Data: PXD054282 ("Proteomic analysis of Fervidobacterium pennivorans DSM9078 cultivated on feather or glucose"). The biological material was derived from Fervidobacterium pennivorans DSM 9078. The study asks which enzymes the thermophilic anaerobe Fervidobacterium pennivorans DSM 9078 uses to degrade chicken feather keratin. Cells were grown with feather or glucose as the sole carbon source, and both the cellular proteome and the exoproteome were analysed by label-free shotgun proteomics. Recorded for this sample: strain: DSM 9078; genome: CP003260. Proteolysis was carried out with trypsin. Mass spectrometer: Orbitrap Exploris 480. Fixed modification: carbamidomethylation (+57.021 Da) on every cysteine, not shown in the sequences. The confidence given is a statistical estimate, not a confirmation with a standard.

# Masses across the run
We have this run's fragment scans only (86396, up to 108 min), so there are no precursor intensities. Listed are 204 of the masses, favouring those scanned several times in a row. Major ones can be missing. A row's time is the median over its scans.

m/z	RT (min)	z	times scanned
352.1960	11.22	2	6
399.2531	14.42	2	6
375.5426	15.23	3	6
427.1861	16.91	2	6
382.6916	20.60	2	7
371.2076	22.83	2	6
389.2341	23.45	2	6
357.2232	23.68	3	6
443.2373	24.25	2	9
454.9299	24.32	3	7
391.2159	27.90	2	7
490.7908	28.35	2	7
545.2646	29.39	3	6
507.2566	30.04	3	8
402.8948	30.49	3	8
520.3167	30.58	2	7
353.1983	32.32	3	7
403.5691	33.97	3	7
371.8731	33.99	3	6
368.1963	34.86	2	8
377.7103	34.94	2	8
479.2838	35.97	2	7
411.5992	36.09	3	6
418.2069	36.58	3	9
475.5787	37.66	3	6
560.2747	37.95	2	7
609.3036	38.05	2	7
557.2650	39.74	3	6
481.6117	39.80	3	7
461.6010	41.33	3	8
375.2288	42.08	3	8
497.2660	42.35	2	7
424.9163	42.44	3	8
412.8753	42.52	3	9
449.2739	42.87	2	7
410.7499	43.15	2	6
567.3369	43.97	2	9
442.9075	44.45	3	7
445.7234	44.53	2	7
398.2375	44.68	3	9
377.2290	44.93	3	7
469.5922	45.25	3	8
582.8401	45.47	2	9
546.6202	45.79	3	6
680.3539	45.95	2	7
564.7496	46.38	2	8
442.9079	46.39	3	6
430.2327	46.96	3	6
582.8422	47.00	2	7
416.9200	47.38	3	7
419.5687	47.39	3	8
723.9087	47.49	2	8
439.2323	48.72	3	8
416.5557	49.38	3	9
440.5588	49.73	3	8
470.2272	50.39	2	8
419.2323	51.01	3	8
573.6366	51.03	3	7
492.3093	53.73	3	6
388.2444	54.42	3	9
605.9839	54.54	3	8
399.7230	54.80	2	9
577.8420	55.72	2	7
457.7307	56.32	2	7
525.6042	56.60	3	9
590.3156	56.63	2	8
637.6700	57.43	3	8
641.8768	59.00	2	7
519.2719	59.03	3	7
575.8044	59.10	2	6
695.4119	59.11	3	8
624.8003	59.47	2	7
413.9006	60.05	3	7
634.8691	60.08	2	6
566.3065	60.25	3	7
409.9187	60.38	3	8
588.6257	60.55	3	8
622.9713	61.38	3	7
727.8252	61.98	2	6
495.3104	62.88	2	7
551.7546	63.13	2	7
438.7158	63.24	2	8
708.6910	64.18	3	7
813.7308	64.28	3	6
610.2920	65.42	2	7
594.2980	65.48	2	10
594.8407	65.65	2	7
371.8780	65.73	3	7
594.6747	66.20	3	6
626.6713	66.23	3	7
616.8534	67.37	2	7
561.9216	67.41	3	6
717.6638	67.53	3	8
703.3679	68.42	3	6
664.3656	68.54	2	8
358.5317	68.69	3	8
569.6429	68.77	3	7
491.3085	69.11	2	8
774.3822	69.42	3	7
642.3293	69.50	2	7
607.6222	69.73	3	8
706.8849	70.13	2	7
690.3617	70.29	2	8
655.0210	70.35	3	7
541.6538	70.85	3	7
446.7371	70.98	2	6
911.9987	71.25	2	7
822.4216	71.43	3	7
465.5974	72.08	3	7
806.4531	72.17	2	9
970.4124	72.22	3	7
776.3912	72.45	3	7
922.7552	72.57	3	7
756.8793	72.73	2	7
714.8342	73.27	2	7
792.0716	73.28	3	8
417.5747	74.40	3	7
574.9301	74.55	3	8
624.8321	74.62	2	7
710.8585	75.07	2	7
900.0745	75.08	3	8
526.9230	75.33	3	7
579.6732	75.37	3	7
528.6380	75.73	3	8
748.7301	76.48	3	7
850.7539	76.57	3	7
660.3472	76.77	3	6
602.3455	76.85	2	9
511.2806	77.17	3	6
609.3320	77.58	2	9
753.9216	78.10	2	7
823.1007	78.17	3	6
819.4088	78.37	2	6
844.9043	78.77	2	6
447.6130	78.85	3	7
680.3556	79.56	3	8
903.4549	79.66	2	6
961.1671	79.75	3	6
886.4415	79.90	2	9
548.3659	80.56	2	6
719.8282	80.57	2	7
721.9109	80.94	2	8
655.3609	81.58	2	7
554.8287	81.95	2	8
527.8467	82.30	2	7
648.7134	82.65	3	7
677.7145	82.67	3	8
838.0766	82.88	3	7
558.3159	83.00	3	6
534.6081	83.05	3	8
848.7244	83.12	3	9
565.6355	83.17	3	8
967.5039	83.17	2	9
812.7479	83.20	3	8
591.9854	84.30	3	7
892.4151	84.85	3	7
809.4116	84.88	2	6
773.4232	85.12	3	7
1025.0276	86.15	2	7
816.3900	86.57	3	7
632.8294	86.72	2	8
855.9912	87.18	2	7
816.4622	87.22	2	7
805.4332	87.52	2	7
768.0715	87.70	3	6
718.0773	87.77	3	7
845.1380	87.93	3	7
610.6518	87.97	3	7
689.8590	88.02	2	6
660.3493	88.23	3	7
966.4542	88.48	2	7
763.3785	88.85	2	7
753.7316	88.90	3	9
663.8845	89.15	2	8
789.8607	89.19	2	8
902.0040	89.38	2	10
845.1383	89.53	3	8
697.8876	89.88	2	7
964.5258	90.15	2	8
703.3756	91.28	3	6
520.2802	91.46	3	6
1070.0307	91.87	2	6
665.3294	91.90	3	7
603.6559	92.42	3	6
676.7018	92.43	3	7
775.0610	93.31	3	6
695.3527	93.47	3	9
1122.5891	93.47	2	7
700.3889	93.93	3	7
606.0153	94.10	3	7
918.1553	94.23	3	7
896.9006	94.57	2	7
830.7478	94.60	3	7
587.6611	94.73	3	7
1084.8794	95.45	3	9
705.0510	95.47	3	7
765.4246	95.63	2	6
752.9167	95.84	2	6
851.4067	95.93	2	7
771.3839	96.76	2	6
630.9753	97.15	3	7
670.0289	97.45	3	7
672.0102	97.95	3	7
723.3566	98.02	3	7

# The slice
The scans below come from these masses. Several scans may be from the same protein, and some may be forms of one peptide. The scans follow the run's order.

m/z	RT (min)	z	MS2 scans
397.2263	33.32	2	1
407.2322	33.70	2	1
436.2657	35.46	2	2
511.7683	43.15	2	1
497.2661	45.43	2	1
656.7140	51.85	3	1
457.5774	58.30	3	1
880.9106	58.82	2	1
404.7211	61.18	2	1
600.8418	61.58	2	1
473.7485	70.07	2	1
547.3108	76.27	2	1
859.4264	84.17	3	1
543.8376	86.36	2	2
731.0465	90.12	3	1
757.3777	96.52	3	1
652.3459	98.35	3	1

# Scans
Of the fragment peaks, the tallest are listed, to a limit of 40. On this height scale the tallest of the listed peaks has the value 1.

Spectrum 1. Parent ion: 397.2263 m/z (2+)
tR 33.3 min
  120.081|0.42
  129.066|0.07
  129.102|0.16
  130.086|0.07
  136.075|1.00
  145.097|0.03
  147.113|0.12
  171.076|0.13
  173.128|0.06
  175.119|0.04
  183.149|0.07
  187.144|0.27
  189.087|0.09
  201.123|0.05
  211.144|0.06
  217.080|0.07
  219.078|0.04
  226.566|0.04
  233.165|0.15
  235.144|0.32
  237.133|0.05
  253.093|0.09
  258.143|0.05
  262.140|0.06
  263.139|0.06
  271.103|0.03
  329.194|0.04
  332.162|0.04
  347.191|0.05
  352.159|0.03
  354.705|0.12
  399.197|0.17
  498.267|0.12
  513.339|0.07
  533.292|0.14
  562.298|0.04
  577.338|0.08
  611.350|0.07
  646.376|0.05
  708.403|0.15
Call: FLSVAEK (secure)
From: D-glucuronyl C5-epimerase C-terminal domain-containing protein (Ferpe_1721, H9UE34)
Labelled peaks:
147.113 → y1
347.191 → y3
533.292 → y5
646.376 → y6
129.102 → y1-H2O
130.086 → y1-NH3
258.143 → y2-H2O
233.165 → a2
120.081 → immonium F
Probably mixed in: YVTDPLVHDK, 3+, precursor 396.21. Ions: y2 262.140, b2 263.139, y3 399.197, y4 498.267, y5 611.350, y6 708.403

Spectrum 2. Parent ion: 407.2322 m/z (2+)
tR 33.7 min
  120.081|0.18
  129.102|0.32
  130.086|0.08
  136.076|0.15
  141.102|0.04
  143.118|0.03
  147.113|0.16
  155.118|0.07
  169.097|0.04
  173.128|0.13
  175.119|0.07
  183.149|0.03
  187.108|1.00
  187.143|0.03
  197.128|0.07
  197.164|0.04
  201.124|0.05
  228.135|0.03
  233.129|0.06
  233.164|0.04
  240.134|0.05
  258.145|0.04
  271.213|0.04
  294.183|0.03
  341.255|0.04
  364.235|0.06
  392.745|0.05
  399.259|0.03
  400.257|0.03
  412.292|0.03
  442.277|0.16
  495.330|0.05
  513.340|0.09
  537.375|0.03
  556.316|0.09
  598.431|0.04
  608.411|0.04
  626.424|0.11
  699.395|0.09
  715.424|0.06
Call: not identified

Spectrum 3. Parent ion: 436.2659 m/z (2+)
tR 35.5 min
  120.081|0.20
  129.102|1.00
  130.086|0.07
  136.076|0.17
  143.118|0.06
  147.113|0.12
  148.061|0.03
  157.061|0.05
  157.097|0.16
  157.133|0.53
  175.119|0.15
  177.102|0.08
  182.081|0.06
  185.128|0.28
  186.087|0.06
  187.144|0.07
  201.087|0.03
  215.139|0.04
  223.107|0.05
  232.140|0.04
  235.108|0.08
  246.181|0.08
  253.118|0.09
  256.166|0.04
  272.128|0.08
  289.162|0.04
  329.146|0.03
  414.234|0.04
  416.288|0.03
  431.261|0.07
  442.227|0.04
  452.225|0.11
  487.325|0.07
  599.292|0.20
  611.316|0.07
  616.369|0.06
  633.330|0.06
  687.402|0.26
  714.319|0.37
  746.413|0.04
Call: ALAEAGLVK (secure)
From: Fe2+/Zn2+ uptake regulation protein (Ferpe_0518, H9UAW3)
Labelled peaks:
147.113 → y1
246.181 → y2
416.288 → y4
487.325 → y5
616.369 → y6
687.402 → y7
185.128 → b2
256.166 → b3
129.102 → y1-H2O
130.086 → y1-NH3
157.133 → a2
329.146 → int(AEAG)

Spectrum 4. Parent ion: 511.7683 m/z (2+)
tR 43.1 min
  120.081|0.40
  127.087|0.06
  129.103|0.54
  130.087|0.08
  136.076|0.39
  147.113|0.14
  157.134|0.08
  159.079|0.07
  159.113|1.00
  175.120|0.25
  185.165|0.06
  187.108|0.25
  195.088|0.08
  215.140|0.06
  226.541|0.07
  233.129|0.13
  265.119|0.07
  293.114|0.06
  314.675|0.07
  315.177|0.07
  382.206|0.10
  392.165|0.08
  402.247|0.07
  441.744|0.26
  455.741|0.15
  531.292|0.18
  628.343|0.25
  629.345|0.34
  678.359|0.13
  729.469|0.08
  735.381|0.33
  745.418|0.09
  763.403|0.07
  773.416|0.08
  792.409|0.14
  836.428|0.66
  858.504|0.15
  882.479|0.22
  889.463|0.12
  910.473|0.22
Call: SVTGFENIR (secure)
From: Ornithine/acetylornithine aminotransferase (Ferpe_0315, H9UAB3)
Labelled peaks:
175.120 → y1
402.247 → y3
531.292 → y4
678.359 → y5
735.381 → y6
836.428 → y7
187.108 → b2
159.113 → a2
120.081 → immonium F

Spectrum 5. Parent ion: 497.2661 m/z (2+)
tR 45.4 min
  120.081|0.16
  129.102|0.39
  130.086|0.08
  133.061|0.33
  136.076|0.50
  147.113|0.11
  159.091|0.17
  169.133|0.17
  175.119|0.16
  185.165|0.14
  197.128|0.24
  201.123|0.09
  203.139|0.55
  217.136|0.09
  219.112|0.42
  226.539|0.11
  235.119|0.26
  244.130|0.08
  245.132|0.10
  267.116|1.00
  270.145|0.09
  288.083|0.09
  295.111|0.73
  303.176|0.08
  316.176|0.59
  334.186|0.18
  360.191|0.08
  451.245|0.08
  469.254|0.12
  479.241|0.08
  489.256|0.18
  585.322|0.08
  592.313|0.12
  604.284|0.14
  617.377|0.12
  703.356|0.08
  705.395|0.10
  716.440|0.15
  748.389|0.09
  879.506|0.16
Call: KIYDVELN (uncertain)
From: Fe2+/Zn2+ uptake regulation protein (Ferpe_0518, H9UAW3), if the peptide is right
Labelled peaks:
133.061 → y1
748.389 → b6
136.076 → immonium Y

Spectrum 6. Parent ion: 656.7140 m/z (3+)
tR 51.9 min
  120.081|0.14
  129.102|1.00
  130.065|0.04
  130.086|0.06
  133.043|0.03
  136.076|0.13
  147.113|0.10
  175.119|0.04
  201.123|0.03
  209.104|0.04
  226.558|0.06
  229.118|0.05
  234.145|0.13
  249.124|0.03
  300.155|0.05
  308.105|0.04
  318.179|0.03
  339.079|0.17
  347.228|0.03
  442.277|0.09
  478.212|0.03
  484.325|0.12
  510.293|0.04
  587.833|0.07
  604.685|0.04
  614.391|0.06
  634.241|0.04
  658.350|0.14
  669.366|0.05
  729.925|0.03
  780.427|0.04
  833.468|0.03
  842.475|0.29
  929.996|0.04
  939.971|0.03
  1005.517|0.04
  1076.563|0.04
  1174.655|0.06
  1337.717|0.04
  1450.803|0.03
Call: GVKPTVHRVEILEYLSK (probable)
From: Fe2+/Zn2+ uptake regulation protein (Ferpe_0518, H9UAW3)
Labelled peaks:
147.113 → y1
234.145 → y2
347.228 → y3
510.293 → y4
842.475 → y14^2+
604.685 → y15^3+
729.925 → b13^2+
130.086 → y1-NH3
833.468 → y14-H2O^2+
129.102 → a2
201.123 → int(TV)
229.118 → int(VE)
136.076 → immonium Y

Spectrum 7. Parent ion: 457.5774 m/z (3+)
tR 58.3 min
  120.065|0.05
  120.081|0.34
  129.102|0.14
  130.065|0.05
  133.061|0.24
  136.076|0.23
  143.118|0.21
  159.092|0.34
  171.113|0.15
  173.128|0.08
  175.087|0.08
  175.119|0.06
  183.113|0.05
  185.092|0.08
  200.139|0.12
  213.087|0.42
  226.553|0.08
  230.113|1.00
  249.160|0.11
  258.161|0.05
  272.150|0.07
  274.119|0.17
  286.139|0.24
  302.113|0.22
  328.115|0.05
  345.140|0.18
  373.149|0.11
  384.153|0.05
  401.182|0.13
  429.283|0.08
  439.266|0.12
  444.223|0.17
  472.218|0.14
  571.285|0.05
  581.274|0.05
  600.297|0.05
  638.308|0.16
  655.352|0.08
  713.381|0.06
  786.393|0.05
Call: NLNFNITHLER (uncertain)
From: D-glucuronyl C5-epimerase C-terminal domain-containing protein (Ferpe_1721, H9UE34), if the peptide is right
Labelled peaks:
175.119 → y1
655.352 → y5
472.218 → b4-NH3
200.139 → a2
120.081 → immonium F

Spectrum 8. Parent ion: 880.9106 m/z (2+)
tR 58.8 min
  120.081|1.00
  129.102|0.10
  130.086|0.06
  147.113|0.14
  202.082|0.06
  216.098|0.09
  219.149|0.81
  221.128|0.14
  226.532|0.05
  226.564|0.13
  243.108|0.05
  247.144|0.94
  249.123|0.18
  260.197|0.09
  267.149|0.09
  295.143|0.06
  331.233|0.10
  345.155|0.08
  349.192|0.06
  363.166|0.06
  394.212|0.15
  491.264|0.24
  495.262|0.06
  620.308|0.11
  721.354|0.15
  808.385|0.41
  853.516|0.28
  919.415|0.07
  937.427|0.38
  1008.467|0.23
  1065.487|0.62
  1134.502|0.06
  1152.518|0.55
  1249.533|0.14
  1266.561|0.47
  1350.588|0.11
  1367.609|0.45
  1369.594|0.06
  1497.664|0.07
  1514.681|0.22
Call: VFFTNSGAESTECALK (secure)
From: Ornithine/acetylornithine aminotransferase (Ferpe_0315, H9UAB3)
Labelled peaks:
147.113 → y1
260.197 → y2
331.233 → y3
491.264 → y4
620.308 → y5
721.354 → y6
808.385 → y7
937.427 → y8
1008.467 → y9
1065.487 → y10
1152.518 → y11
1266.561 → y12
1367.609 → y13
1514.681 → y14
247.144 → b2
394.212 → b3
495.262 → b4
129.102 → y1-H2O
130.086 → y1-NH3
919.415 → y8-H2O
1134.502 → y11-H2O
1249.533 → y12-NH3
1350.588 → y13-NH3
1497.664 → y14-NH3
219.149 → a2
202.082 → int(NS)
216.098 → int(TN)
221.128 → int(FT-CO)
249.123 → int(FT)
267.149 → int(FF-CO)
295.143 → int(FF)
345.155 → int(FTN-H2O)
363.166 → int(FTN)
120.081 → immonium F

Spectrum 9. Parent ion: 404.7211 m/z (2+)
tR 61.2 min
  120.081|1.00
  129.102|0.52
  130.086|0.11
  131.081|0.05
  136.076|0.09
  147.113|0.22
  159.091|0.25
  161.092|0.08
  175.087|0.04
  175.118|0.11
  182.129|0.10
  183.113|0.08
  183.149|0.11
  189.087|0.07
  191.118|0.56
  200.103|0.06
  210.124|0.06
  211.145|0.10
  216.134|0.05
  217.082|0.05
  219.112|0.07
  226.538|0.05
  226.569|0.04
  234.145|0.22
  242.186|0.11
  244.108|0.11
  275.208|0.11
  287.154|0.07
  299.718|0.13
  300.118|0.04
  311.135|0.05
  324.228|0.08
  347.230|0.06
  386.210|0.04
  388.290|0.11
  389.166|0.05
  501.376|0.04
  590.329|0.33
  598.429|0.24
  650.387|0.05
Call: AFWGLSK (uncertain)
From: D-glucuronyl C5-epimerase C-terminal domain-containing protein (Ferpe_1721, H9UE34), if the peptide is right
Labelled peaks:
147.113 → y1
234.145 → y2
347.230 → y3
590.329 → y5
219.112 → b2
129.102 → y1-H2O
130.086 → y1-NH3
216.134 → y2-H2O
287.154 → y5-NH3^2+
191.118 → a2
244.108 → int(WG)
120.081 → immonium F
159.091 → immonium W

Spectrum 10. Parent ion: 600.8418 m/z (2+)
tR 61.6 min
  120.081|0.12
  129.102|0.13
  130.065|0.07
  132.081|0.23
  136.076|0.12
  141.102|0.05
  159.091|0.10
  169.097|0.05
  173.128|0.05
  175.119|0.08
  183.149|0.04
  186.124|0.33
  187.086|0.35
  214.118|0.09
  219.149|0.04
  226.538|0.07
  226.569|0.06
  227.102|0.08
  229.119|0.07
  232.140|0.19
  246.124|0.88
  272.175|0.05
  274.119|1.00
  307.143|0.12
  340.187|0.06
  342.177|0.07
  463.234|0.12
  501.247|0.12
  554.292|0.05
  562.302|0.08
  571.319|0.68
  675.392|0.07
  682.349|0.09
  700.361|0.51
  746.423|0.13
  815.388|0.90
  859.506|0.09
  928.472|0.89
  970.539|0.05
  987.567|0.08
Call: NVQLALVGVCK (probable)
From: Fe2+/Zn2+ uptake regulation protein (Ferpe_0518, H9UAW3)
Labelled peaks:
307.143 → y2
463.234 → y4
562.302 → y5
675.392 → y6
746.423 → y7
859.506 → y8
987.567 → y9
214.118 → b2
342.177 → b3
129.102 → y1-H2O
970.539 → y9-NH3
186.124 → a2
Probably mixed in: SWIDEPIEGR, 2+, precursor 601.30. Ions: y1 175.119, y2 232.140, b2 274.119, y5 571.319, y6 700.361, y7 815.388, y8 928.472

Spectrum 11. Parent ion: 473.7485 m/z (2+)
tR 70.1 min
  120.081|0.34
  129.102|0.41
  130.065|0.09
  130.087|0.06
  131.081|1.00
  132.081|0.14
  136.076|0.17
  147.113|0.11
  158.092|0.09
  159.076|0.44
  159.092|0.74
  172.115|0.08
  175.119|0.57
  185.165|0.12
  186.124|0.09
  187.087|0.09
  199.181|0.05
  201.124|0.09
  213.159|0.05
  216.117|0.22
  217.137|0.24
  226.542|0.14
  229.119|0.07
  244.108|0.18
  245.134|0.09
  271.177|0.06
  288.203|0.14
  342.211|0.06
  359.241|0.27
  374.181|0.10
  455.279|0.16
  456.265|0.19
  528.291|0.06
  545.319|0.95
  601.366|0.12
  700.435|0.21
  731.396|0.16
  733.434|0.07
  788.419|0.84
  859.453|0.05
Call: SAGWWALR (secure)
From: D-glucuronyl C5-epimerase C-terminal domain-containing protein (Ferpe_1721, H9UE34)
Labelled peaks:
175.119 → y1
288.203 → y2
359.241 → y3
545.319 → y4
731.396 → y5
788.419 → y6
859.453 → y7
159.076 → b2
158.092 → y1-NH3
271.177 → y2-NH3
342.211 → y3-NH3
528.291 → y4-NH3
131.081 → a2
244.108 → int(GW)
159.092 → immonium W

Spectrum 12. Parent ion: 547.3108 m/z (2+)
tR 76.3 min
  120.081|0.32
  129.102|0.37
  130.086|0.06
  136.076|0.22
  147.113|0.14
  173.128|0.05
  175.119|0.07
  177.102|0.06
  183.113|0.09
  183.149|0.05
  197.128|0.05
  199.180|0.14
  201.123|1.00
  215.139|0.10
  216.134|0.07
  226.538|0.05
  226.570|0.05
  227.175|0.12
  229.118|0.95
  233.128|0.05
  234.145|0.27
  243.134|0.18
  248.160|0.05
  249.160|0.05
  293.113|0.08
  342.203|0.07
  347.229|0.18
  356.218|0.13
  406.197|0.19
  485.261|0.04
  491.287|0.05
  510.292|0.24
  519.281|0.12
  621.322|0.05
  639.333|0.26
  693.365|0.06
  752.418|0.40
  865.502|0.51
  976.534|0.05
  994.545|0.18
Compared with scan 6, this peptide measures about 874.51 Da lighter. Recurring here: that scan's y1, y2, y3 and y4.
Call: VEILEYLSK (secure)
From: Fe2+/Zn2+ uptake regulation protein (Ferpe_0518, H9UAW3)
Labelled peaks:
147.113 → y1
234.145 → y2
347.229 → y3
510.292 → y4
639.333 → y5
752.418 → y6
865.502 → y7
994.545 → y8
229.118 → b2
342.203 → b3
129.102 → y1-H2O
130.086 → y1-NH3
216.134 → y2-H2O
621.322 → y5-H2O
976.534 → y8-H2O
201.123 → a2
199.180 → int(IL-CO)
215.139 → int(EI-CO)
227.175 → int(IL)
243.134 → int(EI)
293.113 → int(EY)
356.218 → int(EIL)
406.197 → int(LEY)
485.261 → int(EILE)
519.281 → int(ILEY)
136.076 → immonium Y

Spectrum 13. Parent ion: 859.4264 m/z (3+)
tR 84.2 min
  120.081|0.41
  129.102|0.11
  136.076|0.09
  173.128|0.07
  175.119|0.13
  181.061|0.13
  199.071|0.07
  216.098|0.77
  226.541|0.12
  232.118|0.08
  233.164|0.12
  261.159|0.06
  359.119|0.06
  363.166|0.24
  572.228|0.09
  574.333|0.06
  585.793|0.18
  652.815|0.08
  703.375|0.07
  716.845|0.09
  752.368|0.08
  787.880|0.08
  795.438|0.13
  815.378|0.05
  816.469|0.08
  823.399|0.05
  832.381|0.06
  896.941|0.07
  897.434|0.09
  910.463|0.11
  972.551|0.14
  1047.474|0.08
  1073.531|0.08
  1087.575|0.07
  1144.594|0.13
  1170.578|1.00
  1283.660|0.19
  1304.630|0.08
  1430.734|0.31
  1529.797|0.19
Call: SQFINDENVVFLPYDYETVKR (secure)
From: Ornithine/acetylornithine aminotransferase (Ferpe_0315, H9UAB3)
Labelled peaks:
175.119 → y1
795.438 → y6
910.463 → y7
1073.531 → y8
1170.578 → y9
585.793 → y9^2+
1283.660 → y10
1430.734 → y11
1529.797 → y12
216.098 → b2
363.166 → b3
1047.474 → b9
199.071 → b2-NH3
233.164 → int(FI-CO)
261.159 → int(FI)
359.119 → int(NDE)
120.081 → immonium F
136.076 → immonium Y

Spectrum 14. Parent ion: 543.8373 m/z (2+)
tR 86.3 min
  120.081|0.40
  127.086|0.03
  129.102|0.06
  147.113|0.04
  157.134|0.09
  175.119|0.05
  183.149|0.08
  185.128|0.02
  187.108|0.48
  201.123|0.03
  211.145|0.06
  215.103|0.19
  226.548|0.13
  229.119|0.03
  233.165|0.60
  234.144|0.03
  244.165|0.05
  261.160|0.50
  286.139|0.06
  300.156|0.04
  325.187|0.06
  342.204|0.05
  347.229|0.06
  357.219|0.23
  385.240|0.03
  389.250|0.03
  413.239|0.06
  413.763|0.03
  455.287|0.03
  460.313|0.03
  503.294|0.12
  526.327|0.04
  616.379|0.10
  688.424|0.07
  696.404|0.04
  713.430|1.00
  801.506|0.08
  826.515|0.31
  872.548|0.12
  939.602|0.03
Call: FLLPLNITR (secure)
From: Ornithine/acetylornithine aminotransferase (Ferpe_0315, H9UAB3)
Labelled peaks:
175.119 → y1
389.250 → y3
503.294 → y4
616.379 → y5
713.430 → y6
357.219 → y6^2+
826.515 → y7
413.763 → y7^2+
939.602 → y8
261.160 → b2
696.404 → y6-NH3
233.165 → a2
183.149 → int(LP-CO)
211.145 → int(LP)
325.187 → int(PLN)
120.081 → immonium F
Probably mixed in: DVALDIILSK, 2+, precursor 543.82. Ions: y1 147.113, b2 215.103, y2 234.144, b3 286.139, y3 347.229, y4 460.313, y6 688.424, y7 801.506, y8 872.548

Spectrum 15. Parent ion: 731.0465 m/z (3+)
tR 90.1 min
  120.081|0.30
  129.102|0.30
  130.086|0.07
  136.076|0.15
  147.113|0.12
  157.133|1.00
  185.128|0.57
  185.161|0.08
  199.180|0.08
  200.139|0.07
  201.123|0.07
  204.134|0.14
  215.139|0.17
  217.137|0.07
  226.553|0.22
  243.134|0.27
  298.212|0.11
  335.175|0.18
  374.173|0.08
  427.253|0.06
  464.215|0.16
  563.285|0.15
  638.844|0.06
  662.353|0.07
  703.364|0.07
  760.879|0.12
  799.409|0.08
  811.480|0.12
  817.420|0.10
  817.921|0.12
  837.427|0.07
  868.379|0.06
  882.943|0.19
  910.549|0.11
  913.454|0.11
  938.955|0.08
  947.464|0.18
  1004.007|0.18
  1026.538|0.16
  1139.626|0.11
Call: AILEMIDEHLLNHVVEMGK (secure)
From: Ornithine/acetylornithine aminotransferase (Ferpe_0315, H9UAB3)
Labelled peaks:
147.113 → y1
204.134 → y2
335.175 → y3
464.215 → y4
563.285 → y5
662.353 → y6
799.409 → y7
913.454 → y8
1026.538 → y9
1139.626 → y10
638.844 → y11^2+
703.364 → y12^2+
760.879 → y13^2+
817.420 → y14^2+
882.943 → y15^2+
947.464 → y16^2+
1004.007 → y17^2+
185.128 → b2
298.212 → b3
427.253 → b4
129.102 → y1-H2O
130.086 → y1-NH3
938.955 → y16-NH3^2+
157.133 → a2
215.139 → int(LE-CO)
243.134 → int(LE)
374.173 → int(LEM)
817.921 → y14^2+ M+1

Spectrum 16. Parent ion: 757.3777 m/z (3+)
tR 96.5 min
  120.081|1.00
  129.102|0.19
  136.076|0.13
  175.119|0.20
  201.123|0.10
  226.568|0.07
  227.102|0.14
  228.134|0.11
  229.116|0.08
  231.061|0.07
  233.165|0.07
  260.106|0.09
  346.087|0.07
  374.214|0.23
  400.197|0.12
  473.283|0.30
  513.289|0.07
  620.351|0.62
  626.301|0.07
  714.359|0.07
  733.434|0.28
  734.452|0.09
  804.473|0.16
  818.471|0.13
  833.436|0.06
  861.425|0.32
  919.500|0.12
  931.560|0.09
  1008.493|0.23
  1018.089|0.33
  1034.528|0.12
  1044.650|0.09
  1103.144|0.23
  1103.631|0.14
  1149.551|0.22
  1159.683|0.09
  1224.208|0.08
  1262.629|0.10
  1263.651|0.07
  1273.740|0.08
Call: YVHLSNFFLDDDALFVAQR (secure)
From: Ornithine/acetylornithine aminotransferase (Ferpe_0315, H9UAB3)
Labelled peaks:
175.119 → y1
374.214 → y3
473.283 → y4
620.351 → y5
733.434 → y6
804.473 → y7
919.500 → y8
1034.528 → y9
1149.551 → y10
1262.629 → y11
400.197 → b3
714.359 → b6
861.425 → b7
1008.493 → b8
833.436 → a7
201.123 → int(LS)
229.116 → int(LD)
231.061 → int(DD)
346.087 → int(DDD)
120.081 → immonium F
136.076 → immonium Y

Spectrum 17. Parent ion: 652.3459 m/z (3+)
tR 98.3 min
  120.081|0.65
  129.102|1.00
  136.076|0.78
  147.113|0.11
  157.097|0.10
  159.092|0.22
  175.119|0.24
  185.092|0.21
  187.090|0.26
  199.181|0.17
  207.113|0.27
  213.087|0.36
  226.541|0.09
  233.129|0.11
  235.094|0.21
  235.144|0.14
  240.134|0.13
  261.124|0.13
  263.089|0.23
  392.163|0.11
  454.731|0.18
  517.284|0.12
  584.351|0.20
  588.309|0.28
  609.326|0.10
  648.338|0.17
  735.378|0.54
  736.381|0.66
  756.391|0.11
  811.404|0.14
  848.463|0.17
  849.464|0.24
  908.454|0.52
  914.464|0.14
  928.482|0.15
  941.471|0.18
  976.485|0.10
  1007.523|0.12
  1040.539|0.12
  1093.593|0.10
Call: LLWNGWGNHYIEALLR (outside chance)
From: D-glucuronyl C5-epimerase C-terminal domain-containing protein (Ferpe_1721, H9UE34), if the peptide is right
Labelled peaks:
175.119 → y1
941.471 → b8
584.351 → y5-NH3
199.181 → a2
136.076 → immonium Y
159.092 → immonium W

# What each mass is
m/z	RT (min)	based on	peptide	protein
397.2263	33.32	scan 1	FLSVAEK	D-glucuronyl C5-epimerase C-terminal domain-containing protein (H9UE34)
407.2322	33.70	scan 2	unlabelled	-
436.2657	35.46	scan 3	ALAEAGLVK	Fe2+/Zn2+ uptake regulation protein (H9UAW3)
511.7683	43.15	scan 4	SVTGFENIR	Ornithine/acetylornithine aminotransferase (H9UAB3)
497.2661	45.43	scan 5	KIYDVELN (only a guess)	Fe2+/Zn2+ uptake regulation protein (H9UAW3), if the peptide is right
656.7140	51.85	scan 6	GVKPTVHRVEILEYLSK	Fe2+/Zn2+ uptake regulation protein (H9UAW3)
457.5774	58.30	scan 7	NLNFNITHLER (only a guess)	D-glucuronyl C5-epimerase C-terminal domain-containing protein (H9UE34), if the peptide is right
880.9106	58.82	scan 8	VFFTNSGAESTECALK	Ornithine/acetylornithine aminotransferase (H9UAB3)
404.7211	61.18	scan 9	AFWGLSK (only a guess)	D-glucuronyl C5-epimerase C-terminal domain-containing protein (H9UE34), if the peptide is right
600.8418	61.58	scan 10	NVQLALVGVCK	Fe2+/Zn2+ uptake regulation protein (H9UAW3)
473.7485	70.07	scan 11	SAGWWALR	D-glucuronyl C5-epimerase C-terminal domain-containing protein (H9UE34)
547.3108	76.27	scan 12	VEILEYLSK	Fe2+/Zn2+ uptake regulation protein (H9UAW3)
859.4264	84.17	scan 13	SQFINDENVVFLPYDYETVKR	Ornithine/acetylornithine aminotransferase (H9UAB3)
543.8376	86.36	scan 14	FLLPLNITR	Ornithine/acetylornithine aminotransferase (H9UAB3)
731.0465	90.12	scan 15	AILEMIDEHLLNHVVEMGK	Ornithine/acetylornithine aminotransferase (H9UAB3)
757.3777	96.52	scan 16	YVHLSNFFLDDDALFVAQR	Ornithine/acetylornithine aminotransferase (H9UAB3)
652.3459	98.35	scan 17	LLWNGWGNHYIEALLR (only a guess)	D-glucuronyl C5-epimerase C-terminal domain-containing protein (H9UE34), if the peptide is right

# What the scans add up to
- Scans 1 and 11: 2 peptides of D-glucuronyl C5-epimerase C-terminal domain-containing protein (Ferpe_1721, H9UE34). These scans cover residues 124-131 and 247-253 of its 705 residues. Scans 7, 9 and 17 may belong here too.
- Scans 3, 6, 10 and 12: 4 peptides of Fe2+/Zn2+ uptake regulation protein (Ferpe_0518, H9UAW3). These scans cover residues 21-37, 71-79 and 129-139 of its 144 residues. Scan 5 may belong here too.
- Scans 4, 8, 13, 14, 15 and 16: 6 peptides of Ornithine/acetylornithine aminotransferase (Ferpe_0315, H9UAB3). These scans cover residues 67-85, 96-111, 138-167, 285-303 and 355-363 of its 379 residues.